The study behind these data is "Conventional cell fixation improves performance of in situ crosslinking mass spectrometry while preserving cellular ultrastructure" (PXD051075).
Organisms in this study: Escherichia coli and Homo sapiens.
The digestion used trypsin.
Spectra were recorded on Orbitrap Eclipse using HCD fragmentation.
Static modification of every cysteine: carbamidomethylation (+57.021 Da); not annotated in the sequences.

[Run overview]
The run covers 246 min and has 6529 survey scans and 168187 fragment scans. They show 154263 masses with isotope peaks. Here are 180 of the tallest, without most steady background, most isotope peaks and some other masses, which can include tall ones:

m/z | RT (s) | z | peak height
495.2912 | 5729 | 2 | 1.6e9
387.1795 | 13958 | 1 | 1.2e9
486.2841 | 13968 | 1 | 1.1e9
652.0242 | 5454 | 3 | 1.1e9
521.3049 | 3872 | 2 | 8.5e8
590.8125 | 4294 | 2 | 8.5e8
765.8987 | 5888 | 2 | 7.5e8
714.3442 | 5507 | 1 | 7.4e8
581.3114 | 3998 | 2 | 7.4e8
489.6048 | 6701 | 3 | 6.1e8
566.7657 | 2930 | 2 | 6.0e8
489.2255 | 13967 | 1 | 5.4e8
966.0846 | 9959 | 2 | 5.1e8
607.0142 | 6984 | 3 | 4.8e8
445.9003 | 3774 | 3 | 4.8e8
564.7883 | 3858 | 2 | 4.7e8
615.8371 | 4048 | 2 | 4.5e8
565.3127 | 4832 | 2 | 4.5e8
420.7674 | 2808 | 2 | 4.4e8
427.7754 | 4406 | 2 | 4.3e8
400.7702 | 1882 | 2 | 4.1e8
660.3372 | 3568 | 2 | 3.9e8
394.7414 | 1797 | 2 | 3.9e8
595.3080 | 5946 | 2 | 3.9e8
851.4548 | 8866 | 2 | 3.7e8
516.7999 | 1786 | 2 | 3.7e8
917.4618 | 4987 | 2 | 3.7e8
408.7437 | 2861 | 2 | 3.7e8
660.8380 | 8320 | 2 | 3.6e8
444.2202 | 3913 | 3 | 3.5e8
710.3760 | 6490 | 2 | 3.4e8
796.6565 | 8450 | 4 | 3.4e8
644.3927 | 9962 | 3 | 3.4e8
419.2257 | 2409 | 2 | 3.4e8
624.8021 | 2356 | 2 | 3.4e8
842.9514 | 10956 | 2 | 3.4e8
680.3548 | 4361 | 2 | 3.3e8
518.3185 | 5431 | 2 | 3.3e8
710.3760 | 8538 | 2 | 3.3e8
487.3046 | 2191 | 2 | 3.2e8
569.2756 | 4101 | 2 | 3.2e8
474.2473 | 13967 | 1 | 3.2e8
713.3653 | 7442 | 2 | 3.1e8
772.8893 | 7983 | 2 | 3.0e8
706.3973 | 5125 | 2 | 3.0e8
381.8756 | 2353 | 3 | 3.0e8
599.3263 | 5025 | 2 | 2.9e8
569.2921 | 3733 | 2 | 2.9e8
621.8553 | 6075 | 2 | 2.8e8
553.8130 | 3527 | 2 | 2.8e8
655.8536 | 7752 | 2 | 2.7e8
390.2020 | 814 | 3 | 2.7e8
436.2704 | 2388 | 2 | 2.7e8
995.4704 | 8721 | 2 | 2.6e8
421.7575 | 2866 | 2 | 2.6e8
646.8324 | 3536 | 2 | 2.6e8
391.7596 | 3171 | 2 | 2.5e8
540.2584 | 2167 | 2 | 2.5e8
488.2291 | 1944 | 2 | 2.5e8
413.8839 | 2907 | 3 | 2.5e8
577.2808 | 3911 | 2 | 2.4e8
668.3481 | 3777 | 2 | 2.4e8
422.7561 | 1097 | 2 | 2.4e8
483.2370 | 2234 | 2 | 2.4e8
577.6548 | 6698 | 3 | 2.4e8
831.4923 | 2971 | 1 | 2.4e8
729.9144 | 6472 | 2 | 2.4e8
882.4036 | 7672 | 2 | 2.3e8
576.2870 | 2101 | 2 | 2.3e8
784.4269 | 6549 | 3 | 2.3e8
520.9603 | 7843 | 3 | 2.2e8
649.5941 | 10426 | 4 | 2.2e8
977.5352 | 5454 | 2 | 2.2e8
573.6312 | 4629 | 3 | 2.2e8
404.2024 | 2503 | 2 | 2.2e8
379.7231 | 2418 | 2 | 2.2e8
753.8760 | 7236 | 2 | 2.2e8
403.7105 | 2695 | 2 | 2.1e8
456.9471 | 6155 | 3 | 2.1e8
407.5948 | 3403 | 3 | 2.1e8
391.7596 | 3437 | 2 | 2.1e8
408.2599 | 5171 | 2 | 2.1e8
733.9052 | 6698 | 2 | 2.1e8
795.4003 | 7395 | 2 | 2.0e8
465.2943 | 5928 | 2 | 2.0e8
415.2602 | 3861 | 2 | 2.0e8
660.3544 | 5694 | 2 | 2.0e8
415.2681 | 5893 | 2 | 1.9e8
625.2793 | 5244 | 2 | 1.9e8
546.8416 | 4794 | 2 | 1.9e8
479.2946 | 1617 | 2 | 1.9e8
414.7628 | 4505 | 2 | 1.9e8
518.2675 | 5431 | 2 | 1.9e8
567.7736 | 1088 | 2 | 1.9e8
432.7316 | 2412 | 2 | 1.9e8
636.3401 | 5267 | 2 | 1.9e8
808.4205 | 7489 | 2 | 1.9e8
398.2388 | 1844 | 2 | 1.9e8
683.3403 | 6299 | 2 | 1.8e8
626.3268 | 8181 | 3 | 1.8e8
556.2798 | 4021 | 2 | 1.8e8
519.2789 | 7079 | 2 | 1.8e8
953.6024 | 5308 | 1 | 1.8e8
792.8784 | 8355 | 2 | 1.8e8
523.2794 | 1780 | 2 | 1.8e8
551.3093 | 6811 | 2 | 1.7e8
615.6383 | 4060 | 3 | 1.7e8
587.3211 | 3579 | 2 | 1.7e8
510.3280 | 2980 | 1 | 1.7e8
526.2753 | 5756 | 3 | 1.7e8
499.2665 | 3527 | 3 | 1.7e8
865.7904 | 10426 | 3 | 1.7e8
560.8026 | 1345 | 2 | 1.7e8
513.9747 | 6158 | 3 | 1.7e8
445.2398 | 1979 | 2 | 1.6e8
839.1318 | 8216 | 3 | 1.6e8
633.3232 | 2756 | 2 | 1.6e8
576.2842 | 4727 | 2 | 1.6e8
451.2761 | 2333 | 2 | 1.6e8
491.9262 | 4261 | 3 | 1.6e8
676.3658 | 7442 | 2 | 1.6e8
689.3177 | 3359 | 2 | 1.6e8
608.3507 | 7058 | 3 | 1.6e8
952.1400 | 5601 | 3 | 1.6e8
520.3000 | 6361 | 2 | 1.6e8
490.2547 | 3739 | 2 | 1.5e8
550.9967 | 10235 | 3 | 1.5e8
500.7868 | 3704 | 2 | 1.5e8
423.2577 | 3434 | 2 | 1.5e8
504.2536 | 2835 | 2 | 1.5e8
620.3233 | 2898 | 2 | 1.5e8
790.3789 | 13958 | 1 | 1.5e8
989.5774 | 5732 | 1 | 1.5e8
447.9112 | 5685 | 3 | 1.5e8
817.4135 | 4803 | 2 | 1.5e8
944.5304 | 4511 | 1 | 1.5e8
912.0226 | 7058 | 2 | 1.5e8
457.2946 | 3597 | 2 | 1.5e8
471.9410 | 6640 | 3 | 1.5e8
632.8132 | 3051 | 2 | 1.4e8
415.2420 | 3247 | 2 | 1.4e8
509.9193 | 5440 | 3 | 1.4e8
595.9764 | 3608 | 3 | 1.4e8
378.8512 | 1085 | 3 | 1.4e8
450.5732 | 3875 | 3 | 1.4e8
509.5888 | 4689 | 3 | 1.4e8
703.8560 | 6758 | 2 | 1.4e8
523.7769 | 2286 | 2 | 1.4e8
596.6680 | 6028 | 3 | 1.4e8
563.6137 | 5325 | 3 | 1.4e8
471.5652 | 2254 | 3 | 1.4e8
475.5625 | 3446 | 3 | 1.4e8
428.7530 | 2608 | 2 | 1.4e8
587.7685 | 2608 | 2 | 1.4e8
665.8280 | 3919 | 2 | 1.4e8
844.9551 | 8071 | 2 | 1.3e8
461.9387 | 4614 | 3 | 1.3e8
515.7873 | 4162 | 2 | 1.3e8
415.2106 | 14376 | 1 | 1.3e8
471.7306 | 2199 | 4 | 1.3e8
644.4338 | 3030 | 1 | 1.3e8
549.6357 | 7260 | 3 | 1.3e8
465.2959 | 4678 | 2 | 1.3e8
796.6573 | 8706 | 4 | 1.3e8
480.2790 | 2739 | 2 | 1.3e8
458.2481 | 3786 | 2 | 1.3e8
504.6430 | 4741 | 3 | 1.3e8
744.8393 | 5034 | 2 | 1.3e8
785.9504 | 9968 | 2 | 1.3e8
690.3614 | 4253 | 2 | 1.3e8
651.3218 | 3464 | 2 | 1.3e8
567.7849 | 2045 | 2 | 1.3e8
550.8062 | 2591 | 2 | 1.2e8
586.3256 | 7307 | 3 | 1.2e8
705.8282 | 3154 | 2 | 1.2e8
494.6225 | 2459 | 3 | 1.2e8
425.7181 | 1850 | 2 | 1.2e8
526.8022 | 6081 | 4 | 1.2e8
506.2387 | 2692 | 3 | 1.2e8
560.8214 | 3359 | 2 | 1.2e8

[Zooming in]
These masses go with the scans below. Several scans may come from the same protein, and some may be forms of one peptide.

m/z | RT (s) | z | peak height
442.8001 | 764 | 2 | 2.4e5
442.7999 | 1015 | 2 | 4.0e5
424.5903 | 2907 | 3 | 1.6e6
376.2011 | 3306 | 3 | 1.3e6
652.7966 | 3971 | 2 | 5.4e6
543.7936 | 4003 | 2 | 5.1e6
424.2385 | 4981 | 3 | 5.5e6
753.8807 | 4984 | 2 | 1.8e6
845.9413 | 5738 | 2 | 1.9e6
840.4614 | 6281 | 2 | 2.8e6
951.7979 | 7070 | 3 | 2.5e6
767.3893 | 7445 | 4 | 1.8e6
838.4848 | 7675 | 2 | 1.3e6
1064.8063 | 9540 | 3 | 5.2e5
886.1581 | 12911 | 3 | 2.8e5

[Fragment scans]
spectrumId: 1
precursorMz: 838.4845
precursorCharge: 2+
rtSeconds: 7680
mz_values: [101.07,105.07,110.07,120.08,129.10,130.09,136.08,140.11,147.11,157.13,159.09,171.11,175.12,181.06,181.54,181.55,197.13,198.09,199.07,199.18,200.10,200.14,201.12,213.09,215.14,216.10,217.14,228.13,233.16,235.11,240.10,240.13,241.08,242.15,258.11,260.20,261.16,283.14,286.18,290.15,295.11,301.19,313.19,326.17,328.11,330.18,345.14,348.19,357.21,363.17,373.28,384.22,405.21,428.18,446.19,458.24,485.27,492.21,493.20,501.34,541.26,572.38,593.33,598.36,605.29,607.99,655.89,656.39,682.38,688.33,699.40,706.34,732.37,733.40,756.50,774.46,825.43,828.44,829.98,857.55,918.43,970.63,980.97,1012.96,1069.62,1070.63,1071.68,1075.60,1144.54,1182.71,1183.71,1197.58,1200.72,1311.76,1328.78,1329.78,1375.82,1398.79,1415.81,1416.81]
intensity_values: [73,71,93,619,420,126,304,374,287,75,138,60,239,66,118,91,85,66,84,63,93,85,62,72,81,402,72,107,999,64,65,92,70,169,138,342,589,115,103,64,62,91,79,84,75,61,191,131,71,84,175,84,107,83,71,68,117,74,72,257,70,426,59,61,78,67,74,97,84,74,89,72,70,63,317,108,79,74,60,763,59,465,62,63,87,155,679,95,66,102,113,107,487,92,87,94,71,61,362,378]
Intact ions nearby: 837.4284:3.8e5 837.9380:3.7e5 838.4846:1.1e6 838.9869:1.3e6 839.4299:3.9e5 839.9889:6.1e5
Top candidate: IFSQETLTK(prop)AQILK (90%)
Protein: Prenylcysteine oxidase 1 (PCYOX1, Q9UHG3)
Matched peaks: a2 (233.16), y7 (857.55), y9 (1071.68), Imm-F (120.08), b2 (261.16), y10 (1200.72), y8 (970.63), y5 (572.38), y1-18 (129.10), internal-SQ (216.10), y12 M+1 (1416.81), y12 (1415.81), y2 (260.20), y6 (756.50), y1 (147.11), y4 (501.34), internal-SQE (345.14), y3 (373.28), internal-QI (242.15), internal-QE (258.11), b3 (348.19), y1-17 (130.09), internal-TK(prop)AQ (485.27), y10-18 M+1 (1183.71), internal-TK(prop) (286.18), y10-18 (1182.71), y11-18^2 M+1 (656.39), y11 M+1 (1329.78), internal-AQ (200.10), y11-17 (1311.76), y12-18^2 (699.40), y11 (1328.78), internal-TL-18 (197.13), internal-FSQ (363.17), internal-K(prop)AQ (384.22), internal-TL (215.14), internal-AQI (313.19), b5 (605.29), internal-FSQE (492.21), b6-18 (688.33), y11-18^2 (655.89), Imm-Q (101.07), b6 (706.34), internal-TK(prop)A (357.21), internal-SQET (446.19), b4-18 (458.24), internal-SQ-18 (198.09), internal-QE-18 (240.10), internal-FS (235.11), b3-18 (330.18)

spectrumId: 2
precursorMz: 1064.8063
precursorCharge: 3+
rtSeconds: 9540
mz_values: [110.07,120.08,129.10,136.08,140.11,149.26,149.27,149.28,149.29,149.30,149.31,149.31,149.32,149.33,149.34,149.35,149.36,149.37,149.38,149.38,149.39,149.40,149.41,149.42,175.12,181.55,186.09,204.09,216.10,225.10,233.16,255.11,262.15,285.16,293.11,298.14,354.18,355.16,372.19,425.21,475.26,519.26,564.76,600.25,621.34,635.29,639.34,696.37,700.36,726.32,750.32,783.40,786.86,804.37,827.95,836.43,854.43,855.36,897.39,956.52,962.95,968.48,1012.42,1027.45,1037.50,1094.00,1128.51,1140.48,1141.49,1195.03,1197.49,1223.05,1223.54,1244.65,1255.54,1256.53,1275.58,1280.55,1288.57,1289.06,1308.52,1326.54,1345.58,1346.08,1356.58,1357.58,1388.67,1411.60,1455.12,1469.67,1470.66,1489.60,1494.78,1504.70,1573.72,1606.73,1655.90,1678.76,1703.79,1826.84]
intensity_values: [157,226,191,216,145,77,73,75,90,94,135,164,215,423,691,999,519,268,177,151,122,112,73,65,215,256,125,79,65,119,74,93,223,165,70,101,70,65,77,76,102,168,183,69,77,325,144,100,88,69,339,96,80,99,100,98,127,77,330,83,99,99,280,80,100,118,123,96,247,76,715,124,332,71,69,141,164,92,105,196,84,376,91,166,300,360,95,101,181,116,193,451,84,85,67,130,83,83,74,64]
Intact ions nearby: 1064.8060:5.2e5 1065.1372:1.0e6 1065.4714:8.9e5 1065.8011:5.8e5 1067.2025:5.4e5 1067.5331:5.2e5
Top candidate: HSLSTLGSANCFLDSLYEGQDFDCNVSR (99%)
Protein: Heat shock 70 kDa protein 14 (HSPA14, Q0VDF9)
Matched peaks: y10 (1197.49), y12 (1489.60), y11 (1326.54), y6 (750.32), y7 (897.39), y5 (635.29), y8 (1012.42), Imm-F (120.08), y2 (262.15), Imm-Y (136.08), y1 (175.12), b11^2 (564.76), b12 (1275.58), Imm-H (110.07), b6 (639.34), b9 (854.43), b11 (1128.51), b2 (225.10), y4 (475.26), b7 (696.37), b10 (968.48), b9-18 (836.43), y9 (1140.48), b8 (783.40), b13 (1388.67), y11-18 (1308.52), b15-18^2 (786.86), b6-18 (621.34), b4 (425.21), b16 (1703.79), internal-GSA (216.10)
Likely interfering peptide: VGQSMNMGSDFDVFAHITNNTAEEYVCR (3+), giving b3 (285.16), b4 (372.19), y5 (726.32), y6 (855.36), y8 (1027.45), y9 (1141.49), y10 (1255.54), y11 (1356.58), y12 (1469.67), y13 (1606.73)

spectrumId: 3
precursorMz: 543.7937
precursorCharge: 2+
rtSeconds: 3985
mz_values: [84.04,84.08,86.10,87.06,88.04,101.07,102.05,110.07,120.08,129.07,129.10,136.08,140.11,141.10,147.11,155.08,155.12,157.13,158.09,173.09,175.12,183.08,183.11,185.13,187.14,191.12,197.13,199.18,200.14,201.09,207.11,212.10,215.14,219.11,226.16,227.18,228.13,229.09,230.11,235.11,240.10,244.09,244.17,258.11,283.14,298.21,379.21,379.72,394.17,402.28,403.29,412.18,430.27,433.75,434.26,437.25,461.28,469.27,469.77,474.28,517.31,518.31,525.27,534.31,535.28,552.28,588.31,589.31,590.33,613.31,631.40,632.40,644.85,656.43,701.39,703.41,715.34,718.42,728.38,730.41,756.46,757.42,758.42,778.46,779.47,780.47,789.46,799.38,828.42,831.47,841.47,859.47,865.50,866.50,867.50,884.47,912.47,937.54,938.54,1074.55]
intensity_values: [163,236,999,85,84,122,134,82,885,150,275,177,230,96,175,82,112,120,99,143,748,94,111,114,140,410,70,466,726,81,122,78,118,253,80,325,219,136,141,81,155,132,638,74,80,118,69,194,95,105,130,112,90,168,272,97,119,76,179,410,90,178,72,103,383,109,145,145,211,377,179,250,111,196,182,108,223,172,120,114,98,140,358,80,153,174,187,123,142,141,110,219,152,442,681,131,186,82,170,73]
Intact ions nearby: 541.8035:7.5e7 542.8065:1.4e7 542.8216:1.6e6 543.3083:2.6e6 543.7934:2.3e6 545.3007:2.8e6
Top candidate: NNLRDWLR (98%)
Protein: Large ribosomal subunit protein eL22 (RPL22, P35268) (or a close relative)
Matched peaks: Imm-L/I (86.10), y1 (175.12), y3 (474.28), prec-17^2 (535.28), b5 (613.31), b7 (912.47), y4 (589.31), b2 (229.09), a7 (884.47), b6 (799.38), y5-17 (728.38), y6-17 (841.47), y1-17 (158.09), a1 (87.06), Imm-D (88.04)
Likely interfering peptide: NILLTNEQLESARK (3+), giving y1 (147.11), b2 (228.13), y4 (461.28), y5 (590.33), y6 (703.41), y7 (831.47), y9 (1074.55)

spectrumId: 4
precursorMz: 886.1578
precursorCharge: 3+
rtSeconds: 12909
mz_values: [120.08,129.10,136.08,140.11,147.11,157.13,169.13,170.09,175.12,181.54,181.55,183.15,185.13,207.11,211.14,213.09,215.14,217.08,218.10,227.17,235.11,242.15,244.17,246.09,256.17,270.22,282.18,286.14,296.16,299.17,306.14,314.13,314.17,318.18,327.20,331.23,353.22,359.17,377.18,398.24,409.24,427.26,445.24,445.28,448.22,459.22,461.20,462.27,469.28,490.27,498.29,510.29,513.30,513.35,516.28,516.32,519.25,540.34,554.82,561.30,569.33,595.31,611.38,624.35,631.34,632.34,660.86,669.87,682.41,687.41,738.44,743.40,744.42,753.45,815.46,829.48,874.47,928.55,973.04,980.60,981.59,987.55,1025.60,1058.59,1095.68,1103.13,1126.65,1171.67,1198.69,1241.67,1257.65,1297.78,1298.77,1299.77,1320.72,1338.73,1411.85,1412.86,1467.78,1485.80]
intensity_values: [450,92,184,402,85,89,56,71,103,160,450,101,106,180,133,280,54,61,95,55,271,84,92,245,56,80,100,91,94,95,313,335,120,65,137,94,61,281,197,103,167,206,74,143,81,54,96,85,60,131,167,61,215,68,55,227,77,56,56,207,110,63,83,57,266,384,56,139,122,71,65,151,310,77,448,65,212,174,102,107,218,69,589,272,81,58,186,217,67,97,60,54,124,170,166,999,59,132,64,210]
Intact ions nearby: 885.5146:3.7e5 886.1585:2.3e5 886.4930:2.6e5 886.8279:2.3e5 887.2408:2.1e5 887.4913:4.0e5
Top candidate: DVVVKTIISSEPYVTSLLKM(ox)YVR (90%)
Protein: Tubulin monoglutamylase TTLL4 (TTLL4, Q14679)
Matched peaks: y8 (1025.60), y18^2 (1058.59), b11 (1171.67), y8^2 (513.30), y12 (1485.80), y9 (1126.65), Imm-Y (136.08), y12^2 (743.40), b3 (314.17), y1 (175.12), b18^2 (973.04), b22^2 (1241.67), b3-18 (296.16), b7-17 (738.44), y12-18 (1467.78), y9-18^2 (554.82)

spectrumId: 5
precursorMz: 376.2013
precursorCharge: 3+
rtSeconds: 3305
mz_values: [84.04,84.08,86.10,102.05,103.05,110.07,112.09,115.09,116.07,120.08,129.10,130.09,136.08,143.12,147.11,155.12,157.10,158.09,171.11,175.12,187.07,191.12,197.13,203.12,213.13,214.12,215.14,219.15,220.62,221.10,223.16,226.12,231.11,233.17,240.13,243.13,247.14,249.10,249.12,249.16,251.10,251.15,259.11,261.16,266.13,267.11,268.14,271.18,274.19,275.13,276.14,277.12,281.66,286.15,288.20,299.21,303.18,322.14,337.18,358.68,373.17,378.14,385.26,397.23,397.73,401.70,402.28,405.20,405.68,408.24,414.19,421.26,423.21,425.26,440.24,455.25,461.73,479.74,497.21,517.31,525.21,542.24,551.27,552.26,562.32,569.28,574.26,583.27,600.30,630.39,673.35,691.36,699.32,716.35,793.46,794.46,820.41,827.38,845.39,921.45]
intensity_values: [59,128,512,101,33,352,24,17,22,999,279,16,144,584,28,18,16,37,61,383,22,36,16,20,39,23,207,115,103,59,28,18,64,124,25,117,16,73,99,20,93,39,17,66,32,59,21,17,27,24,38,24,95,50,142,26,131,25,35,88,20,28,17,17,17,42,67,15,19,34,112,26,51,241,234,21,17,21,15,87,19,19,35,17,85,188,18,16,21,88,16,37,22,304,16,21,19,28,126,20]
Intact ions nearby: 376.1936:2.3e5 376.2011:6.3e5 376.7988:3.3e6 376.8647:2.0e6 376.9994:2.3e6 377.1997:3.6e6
Top candidate: TFISLENFR (50%)
Protein: Zinc finger protein 791 (ZNF791, Q3KP31), if the peptide is right
Matched peaks: Imm-F (120.08), Imm-L/I (86.10), y1 (175.12), Imm-E (102.05), b2 (249.12), b5 (562.32), b2-18 (231.11), Imm-E-18 (84.04), b6 (691.36), y1-17 (158.09), Imm-R-17 (112.09), b6-18 (673.35)

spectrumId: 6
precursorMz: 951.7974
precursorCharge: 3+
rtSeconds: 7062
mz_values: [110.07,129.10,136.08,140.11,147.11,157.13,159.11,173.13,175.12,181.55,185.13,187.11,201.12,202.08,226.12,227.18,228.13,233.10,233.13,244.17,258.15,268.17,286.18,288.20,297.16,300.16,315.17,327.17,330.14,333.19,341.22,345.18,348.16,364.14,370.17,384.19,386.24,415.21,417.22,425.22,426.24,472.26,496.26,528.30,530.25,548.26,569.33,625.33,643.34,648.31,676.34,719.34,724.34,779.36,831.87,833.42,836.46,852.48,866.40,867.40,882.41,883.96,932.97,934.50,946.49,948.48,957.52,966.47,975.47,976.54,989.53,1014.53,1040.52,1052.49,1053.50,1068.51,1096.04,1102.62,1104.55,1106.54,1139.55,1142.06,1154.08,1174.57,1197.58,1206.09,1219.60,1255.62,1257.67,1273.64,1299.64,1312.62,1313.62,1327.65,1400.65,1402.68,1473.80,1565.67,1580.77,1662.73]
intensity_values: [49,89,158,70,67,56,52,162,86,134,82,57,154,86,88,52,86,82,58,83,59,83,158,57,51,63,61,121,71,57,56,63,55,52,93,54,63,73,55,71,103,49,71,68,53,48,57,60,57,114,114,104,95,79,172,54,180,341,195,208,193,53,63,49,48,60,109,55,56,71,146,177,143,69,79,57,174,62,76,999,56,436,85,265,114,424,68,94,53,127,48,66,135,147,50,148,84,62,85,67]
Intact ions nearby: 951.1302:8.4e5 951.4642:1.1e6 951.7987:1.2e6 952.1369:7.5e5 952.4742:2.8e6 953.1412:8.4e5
Top candidate: LATMM(ox)VQ(-nh3)GQEYEAGGSVIHPLNLHMK (65%); LATM(ox)MVQ(-nh3)GQEYEAGGSVIHPLNLHMK (5%)
Protein: Prenylcysteine oxidase 1 (PCYOX1, Q9UHG3), if the peptide is right
Matched peaks (best match): y7 (852.48), y20^2 (1096.04), b3 (286.18), Imm-Y (136.08), y8 (989.53), y19^2 (1040.52), y1-18 (129.10), internal-GGS (202.08), y14 (1473.80), b3-18 (268.17), b2 (185.13), y3 (415.21), y4 (528.30), y1 (147.11), y9 (1102.62), b15 (1565.67), internal-LNL (341.22), a2 (157.13), b4 (417.22), Imm-H (110.07)

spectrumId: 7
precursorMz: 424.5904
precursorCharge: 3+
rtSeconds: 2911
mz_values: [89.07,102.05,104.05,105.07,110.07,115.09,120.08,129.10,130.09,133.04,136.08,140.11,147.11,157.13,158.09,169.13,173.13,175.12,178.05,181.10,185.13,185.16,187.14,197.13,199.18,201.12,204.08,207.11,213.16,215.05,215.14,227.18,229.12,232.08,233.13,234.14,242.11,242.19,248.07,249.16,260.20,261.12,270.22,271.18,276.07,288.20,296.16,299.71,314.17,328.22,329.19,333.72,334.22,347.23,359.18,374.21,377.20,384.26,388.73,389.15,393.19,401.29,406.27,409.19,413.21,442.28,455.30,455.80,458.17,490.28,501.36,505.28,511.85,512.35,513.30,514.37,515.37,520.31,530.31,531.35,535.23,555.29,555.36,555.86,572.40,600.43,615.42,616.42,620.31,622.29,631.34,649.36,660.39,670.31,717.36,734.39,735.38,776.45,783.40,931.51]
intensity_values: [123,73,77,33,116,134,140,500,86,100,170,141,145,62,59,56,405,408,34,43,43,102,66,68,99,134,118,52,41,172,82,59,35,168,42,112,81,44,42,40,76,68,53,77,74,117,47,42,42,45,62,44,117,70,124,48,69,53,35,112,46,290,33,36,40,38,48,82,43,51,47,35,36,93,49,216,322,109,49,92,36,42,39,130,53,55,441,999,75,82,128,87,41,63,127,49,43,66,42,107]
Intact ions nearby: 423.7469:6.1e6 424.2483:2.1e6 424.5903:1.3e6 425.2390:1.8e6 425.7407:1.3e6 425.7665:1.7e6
Top candidate: VLKGDVEK(prop)LSK (40%)
Protein: Actin-related protein 2 (ACTR2, P61160), if the peptide is right
Matched peaks: y1-18 (129.10), y1 (147.11), y2 (234.14), y8 (931.51), a2 (185.16), y4 (531.35), y1-17 (130.09), Imm-E (102.05), y3 (347.23), b5 (513.30), y9^2 (530.31), y5 (660.39), b2 (213.16)

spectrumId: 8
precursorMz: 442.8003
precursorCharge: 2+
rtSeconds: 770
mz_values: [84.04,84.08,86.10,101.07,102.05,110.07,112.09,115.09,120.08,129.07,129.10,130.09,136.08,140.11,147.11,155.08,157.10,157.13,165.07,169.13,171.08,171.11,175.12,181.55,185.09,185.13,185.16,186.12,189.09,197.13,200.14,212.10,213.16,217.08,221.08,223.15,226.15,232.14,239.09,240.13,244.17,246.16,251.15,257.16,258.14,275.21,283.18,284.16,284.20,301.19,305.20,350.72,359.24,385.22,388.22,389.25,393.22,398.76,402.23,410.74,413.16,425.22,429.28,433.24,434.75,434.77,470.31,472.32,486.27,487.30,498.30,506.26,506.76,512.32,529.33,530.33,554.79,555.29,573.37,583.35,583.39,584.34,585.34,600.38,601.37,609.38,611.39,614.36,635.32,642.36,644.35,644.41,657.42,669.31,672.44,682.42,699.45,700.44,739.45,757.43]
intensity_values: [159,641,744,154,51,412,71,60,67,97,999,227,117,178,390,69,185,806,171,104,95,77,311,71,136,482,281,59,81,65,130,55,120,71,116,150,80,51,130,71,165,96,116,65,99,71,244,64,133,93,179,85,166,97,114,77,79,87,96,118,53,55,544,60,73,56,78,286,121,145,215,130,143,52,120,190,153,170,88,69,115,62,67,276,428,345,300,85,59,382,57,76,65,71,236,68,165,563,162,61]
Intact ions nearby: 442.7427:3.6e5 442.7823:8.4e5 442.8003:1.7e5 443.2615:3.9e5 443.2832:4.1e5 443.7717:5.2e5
Top candidate: LVVK(prop)GGKK (40%)
Protein: Large ribosomal subunit protein eL22 (RPL22, P35268), if the peptide is right
Matched peaks: y1-18 (129.10), Imm-L/I (86.10), Imm-K-17 (84.08), y1 (147.11), a2 (185.16), y6 (672.44), y1-17 (130.09), b2 (213.16), y5 (573.37), y4 (389.25), y2 (275.21)

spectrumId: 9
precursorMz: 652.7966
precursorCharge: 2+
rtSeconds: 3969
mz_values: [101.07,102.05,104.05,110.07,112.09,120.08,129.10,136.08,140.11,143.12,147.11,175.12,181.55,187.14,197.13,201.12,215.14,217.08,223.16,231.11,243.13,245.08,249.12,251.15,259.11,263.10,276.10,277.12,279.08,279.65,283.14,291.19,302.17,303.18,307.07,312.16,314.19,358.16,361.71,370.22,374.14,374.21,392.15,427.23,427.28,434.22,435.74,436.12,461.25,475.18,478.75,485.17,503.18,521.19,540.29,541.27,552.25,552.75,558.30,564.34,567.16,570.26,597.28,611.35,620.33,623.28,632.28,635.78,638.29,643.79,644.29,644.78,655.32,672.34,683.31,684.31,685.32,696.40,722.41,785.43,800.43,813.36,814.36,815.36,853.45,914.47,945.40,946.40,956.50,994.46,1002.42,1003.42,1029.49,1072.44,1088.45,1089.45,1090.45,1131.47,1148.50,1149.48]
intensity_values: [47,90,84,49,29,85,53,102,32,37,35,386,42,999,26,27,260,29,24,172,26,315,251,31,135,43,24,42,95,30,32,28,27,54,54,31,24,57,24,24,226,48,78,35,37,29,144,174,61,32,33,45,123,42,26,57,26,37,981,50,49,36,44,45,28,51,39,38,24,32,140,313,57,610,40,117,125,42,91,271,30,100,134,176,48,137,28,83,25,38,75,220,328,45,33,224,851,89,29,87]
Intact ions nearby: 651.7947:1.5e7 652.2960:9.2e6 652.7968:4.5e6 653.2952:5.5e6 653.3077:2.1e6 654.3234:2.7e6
Top candidate: TLSGMCSGHQAR (98%)
Protein: Protein unc-45 homolog B (UNC45B, Q8IWX7)
Matched peaks: a2 (187.14), y10 (1090.45), y1 (175.12), b2 (215.14), y9 (1003.42), y7 (815.36), Imm-M (104.05), y8 (946.40), Imm-H (110.07), y3 (374.21), Imm-Q (101.07), y10-18 (1072.44), prec-18^2 (643.79), Imm-R-17 (112.09), b3 (302.17), b2-18 (197.13), internal-SGM (276.10)
Likely interfering peptide: EFDELNPSAQR (2+), giving b2 (277.12), y2 (303.18), b3 (392.15), y4 (461.25), b4 (521.19), y5 (558.30), y6 (672.34), y7 (785.43), y8 (914.47), y9 (1029.49)

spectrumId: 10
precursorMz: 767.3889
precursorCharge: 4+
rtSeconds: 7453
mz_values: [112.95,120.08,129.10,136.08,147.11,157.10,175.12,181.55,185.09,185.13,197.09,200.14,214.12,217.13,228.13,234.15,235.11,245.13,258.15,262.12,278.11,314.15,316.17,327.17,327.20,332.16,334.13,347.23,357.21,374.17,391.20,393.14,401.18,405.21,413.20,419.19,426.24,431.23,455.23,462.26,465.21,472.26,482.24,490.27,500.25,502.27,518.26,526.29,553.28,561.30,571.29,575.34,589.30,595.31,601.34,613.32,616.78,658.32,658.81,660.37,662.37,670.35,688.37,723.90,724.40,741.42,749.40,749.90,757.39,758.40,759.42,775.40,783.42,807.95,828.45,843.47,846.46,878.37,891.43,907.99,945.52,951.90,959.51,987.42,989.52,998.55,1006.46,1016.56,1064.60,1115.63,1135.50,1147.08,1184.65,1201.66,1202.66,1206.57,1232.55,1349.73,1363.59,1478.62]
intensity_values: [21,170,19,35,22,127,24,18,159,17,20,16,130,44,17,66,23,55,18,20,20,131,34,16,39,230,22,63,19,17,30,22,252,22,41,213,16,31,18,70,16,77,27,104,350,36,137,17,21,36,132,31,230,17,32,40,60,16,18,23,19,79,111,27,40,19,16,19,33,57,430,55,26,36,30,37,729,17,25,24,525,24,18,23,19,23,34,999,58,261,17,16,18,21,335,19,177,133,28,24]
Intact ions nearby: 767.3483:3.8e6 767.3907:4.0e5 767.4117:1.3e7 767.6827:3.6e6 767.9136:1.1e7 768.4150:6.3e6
Top candidate: LATMMVQGQEYEAGGSVIHPLNLHMK(prop)R (30%)
Protein: Prenylcysteine oxidase 1 (PCYOX1, Q9UHG3), if the peptide is right
Matched peaks: y8 (1064.60), y15^2 (843.47), y14^2 (807.95), Imm-Y (136.08), y9^2 (601.34), b12-18 (1363.59), y1 (175.12), y16^2 (907.99), y9 (1201.66), y17^2 (989.52), b2 (185.13)

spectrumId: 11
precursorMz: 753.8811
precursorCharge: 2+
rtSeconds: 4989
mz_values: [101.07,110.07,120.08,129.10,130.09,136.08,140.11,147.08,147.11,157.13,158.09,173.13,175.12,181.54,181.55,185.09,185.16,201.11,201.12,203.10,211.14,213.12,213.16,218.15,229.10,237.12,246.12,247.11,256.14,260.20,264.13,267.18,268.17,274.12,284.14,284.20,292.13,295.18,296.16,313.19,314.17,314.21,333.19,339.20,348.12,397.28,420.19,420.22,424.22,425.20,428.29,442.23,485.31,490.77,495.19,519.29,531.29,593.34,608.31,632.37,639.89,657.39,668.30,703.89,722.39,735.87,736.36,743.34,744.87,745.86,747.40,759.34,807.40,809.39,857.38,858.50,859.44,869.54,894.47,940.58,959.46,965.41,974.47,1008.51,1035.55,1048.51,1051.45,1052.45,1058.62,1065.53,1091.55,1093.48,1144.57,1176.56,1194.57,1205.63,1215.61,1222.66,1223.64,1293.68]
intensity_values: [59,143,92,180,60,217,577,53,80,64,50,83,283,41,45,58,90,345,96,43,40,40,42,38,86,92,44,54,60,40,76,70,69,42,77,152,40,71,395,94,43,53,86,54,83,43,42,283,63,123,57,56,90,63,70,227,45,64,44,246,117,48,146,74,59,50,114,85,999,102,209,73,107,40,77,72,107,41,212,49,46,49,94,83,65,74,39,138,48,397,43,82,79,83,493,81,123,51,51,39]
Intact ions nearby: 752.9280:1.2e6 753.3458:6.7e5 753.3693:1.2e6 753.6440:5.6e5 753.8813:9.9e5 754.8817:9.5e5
Top candidate: QK(prop)EGNFDIVSGTR (90%)
Protein: Dolichol-phosphate mannosyltransferase subunit 1 (DPM1, O60762)
Matched peaks: prec-18^2 (744.87), y11 (1194.57), y10 (1065.53), b2-17 (296.16), y1 (175.12), y4 (420.22), y6 (632.37), y5 (519.29), y8 (894.47), y7 (747.40), b3-17 (425.20), b2 (313.19), Imm-F (120.08), internal-IV-28 (185.16), y3 (333.19), b6-17 (743.34), y11-18 (1176.56), y9 (1008.51), b7-18 (857.38), y10-17 (1048.51), b2-18 (295.18), b3-18 (424.22), a1 (101.07), b3 (442.23), y1-17 (158.09), internal-K(prop)E (314.17), internal-IV (213.16)

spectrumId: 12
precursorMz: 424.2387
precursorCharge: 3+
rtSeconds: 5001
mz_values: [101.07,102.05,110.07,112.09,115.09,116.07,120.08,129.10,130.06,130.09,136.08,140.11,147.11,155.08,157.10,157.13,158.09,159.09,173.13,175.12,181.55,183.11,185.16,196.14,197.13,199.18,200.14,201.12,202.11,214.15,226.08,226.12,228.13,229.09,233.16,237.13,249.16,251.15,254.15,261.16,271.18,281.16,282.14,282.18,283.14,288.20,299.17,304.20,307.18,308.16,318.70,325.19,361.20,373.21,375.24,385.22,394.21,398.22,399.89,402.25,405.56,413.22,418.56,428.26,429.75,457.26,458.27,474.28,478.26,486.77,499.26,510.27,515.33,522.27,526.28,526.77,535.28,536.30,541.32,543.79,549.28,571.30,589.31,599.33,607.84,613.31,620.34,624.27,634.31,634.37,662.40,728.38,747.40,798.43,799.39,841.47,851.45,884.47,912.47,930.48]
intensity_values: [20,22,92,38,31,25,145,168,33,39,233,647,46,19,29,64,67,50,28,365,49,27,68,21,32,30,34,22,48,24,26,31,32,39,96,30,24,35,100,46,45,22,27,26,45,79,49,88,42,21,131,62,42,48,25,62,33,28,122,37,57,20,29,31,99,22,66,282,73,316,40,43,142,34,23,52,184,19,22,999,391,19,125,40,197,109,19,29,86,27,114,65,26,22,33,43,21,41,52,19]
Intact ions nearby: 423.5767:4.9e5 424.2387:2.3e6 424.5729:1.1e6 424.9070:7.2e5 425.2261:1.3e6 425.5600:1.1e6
Compared with scan 3, the neutral mass is about 184.12 Da heavier. Recurring here: that scan's y1, y3 and y4. Shifted by that mass: scan 3's b2 to 413.22 (b3 here).
Top candidate: K(prop)NNLRDWLR (80%); (prop)-KNNLRDWLR (10%)
Protein: Large ribosomal subunit protein eL22 (RPL22, P35268) (or a close relative)
Matched peaks (best match): y8^2 (543.79), y1 (175.12), y7^2 (486.77), y3 (474.28), y8-17^2 (535.28), y4 (589.31), y6^2 (429.75), y2 (288.20), y7-17^2 (478.26), y1-17 (158.09), y5-17 (728.38), a1 (157.13), a3 (385.22), Imm-W (159.09), b2 (299.17), y5^2 (373.21), a2 (271.18), y6-17 (841.47), internal-NLRD (499.26), Imm-R-17 (112.09), prec-17^3 (418.56), b2-17 (282.14), b2-18 (281.16), y3-17 (457.26), b3 (413.22), y4-18 (571.30)

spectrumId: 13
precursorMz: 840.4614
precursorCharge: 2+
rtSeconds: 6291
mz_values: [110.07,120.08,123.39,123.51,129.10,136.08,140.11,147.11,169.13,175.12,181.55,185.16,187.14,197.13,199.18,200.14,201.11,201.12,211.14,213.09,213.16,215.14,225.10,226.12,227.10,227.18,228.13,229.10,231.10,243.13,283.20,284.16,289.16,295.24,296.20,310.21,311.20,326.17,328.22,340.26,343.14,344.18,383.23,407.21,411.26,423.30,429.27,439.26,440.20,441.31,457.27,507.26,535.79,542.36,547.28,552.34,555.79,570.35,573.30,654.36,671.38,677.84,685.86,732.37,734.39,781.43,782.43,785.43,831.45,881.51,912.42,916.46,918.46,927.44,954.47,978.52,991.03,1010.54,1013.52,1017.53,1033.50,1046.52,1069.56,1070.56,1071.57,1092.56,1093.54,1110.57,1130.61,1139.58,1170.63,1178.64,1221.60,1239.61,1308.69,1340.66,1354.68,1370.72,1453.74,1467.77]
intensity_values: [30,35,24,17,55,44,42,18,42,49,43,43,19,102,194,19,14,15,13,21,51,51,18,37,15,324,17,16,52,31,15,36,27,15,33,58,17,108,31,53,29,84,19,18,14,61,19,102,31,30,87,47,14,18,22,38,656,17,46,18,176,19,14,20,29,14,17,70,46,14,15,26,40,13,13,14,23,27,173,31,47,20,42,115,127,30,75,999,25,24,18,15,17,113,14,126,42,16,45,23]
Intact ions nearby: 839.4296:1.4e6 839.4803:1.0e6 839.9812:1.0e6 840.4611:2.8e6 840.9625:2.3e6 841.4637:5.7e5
Top candidate: ILLTEPPMNPTK(prop)NR (90%)
Protein: Actin-related protein 2 (ACTR2, P61160)
Matched peaks: y9 (1110.57), y9^2 (555.79), b2 (227.18), a2 (199.18), y5 (671.38), y8 (1013.52), y11 (1340.66), y10 (1239.61), internal-LTE-18 (326.17), internal-LT-18 (197.13), internal-LLTE (457.27), internal-LTE (344.18), y9-17 (1093.54), y6 (785.43), b4-18 (423.30), internal-LLT-18 (310.21), b3 (340.26), internal-TE (231.10), internal-LT (215.14), y1 (175.12), y8^2 (507.26), prec-18^2 (831.45), y12 (1453.74), b5-18 (552.34), internal-PPMN (440.20), internal-LLT (328.22), y9-18 (1092.56), b4 (441.31), internal-PMN (343.14), y2 (289.16), y7 (916.46), y9-17^2 (547.28), internal-TE-18 (213.09), internal-PTK(prop) (383.23), internal-LT-28 (187.14), y5-17 (654.36), a5 (542.36), b5 (570.35), y10-18 (1221.60), internal-PM (229.10), internal-EP (227.10), internal-PM-28 (201.11)

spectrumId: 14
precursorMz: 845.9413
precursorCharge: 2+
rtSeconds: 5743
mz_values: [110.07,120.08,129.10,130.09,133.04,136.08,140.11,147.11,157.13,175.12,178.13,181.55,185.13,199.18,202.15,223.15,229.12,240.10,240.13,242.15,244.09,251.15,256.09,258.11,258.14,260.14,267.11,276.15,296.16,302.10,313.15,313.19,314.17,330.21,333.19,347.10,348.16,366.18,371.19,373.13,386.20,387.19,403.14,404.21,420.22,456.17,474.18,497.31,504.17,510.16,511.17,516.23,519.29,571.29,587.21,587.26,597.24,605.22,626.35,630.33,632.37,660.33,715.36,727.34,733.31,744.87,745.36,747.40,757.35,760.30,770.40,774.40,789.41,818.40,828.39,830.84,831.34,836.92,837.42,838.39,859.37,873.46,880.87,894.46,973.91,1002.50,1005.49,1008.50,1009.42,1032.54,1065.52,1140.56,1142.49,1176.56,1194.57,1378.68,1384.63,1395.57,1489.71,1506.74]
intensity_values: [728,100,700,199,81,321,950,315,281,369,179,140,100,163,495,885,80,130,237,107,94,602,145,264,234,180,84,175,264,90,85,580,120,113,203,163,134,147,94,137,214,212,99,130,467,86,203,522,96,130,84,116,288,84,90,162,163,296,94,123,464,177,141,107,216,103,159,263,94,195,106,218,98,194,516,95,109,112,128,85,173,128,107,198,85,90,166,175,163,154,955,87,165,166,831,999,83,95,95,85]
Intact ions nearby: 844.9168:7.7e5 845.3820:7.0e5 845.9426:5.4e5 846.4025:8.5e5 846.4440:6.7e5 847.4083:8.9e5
Relative to scan 11, the neutral mass is about 184.12 Da heavier. The peaks in common include that scan's y4, y5, y6, y7, y8, y9, y10 and y11. Moved by the same mass: scan 11's b2 to 497.31 (b3 here), b3 to 626.35 (b4 here).
Top candidate: K(prop)QK(prop)EGNFDIVSGTR (60%); (prop)-KQK(prop)EGNFDIVSGTR (30%)
Protein: Dolichol-phosphate mannosyltransferase subunit 1 (DPM1, O60762)
Matched peaks (best match): y12 (1378.68), y10 (1065.52), y11 (1194.57), b2 (313.19), b3 (497.31), y4 (420.22), y6 (632.37), y1 (175.12), y5 (519.29), a1 (157.13), b2-17 (296.16), y7 (747.40), y3 (333.19), y8 (894.46), y9 (1008.50), y11-18 (1176.56), prec-17^2 (837.42), y13-18^2 (744.87), Imm-F (120.08), y13-17 (1489.71), internal-K(prop)EG (371.19), b4 (626.35), y13 (1506.74)

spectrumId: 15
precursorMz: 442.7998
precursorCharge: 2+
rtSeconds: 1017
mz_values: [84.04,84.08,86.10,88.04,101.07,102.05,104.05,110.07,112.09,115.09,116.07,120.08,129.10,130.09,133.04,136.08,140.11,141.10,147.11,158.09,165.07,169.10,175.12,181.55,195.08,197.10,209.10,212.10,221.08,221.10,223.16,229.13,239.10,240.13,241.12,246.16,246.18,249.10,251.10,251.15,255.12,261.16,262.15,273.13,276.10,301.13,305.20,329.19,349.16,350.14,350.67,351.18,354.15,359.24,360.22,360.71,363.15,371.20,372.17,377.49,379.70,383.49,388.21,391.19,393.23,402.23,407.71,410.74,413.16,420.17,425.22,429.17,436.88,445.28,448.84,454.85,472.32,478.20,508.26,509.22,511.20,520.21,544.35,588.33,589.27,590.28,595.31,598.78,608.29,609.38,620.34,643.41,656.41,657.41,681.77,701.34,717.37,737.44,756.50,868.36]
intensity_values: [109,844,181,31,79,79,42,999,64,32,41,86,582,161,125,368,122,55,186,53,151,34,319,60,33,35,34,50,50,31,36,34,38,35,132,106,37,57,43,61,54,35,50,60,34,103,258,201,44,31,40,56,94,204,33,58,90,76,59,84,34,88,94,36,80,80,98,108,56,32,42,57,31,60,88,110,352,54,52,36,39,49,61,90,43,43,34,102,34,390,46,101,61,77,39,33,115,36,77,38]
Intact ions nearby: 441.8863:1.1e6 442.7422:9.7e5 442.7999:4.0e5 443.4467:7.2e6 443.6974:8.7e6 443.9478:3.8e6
Top candidate: KLVVK(prop)GGK (40%)
Protein: Large ribosomal subunit protein eL22 (RPL22, P35268), if the peptide is right
Matched peaks: Imm-K-17 (84.08), y1-18 (129.10), y1 (147.11), Imm-L/I (86.10), y1-17 (130.09), y6 (643.41), y7 (756.50), y5 (544.35), y4 (445.28), y3 (261.16)

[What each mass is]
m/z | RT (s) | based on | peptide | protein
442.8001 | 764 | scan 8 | LVVK(prop)GGKK (only a guess) | RPL22, if the peptide is right
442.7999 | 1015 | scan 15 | KLVVK(prop)GGK (only a guess) | RPL22, if the peptide is right
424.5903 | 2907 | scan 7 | VLKGDVEK(prop)LSK (only a guess) | ACTR2, if the peptide is right
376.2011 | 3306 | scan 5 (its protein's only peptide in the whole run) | TFISLENFR (uncertain) | ZNF791, if the peptide is right (rests on one peptide)
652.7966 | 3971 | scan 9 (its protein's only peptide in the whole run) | TLSGMCSGHQAR | UNC45B (rests on one peptide)
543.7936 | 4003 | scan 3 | NNLRDWLR | RPL22 (or a close relative)
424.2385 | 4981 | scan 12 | K(prop)NNLRDWLR (site uncertain) | RPL22 (or a close relative)
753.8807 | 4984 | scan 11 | QK(prop)EGNFDIVSGTR | DPM1
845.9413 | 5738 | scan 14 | K(prop)QK(prop)EGNFDIVSGTR (site uncertain) | DPM1
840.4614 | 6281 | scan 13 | ILLTEPPMNPTK(prop)NR | ACTR2
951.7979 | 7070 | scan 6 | LATMM(ox)VQ(-nh3)GQEYEAGGSVIHPLNLHMK (uncertain) | PCYOX1, if the peptide is right
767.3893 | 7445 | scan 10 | LATMMVQGQEYEAGGSVIHPLNLHMK(prop)R (only a guess) | PCYOX1, if the peptide is right
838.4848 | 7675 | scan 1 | IFSQETLTK(prop)AQILK | PCYOX1
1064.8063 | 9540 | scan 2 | HSLSTLGSANCFLDSLYEGQDFDCNVSR | HSPA14
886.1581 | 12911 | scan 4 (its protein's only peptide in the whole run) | DVVVKTIISSEPYVTSLLKM(ox)YVR | TTLL4 (rests on one peptide)

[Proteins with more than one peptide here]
- Scans 3 and 12: 2 peptides of Large ribosomal subunit protein eL22 (RPL22, P35268). These scans cover residues 93-101 of its 128 residues. Each could also come from a close relative. Scans 8 and 15 may belong here too.
- Scans 11 and 14: 2 peptides of Dolichol-phosphate mannosyltransferase subunit 1 (DPM1, O60762). These scans cover residues 134-147 of its 260 residues.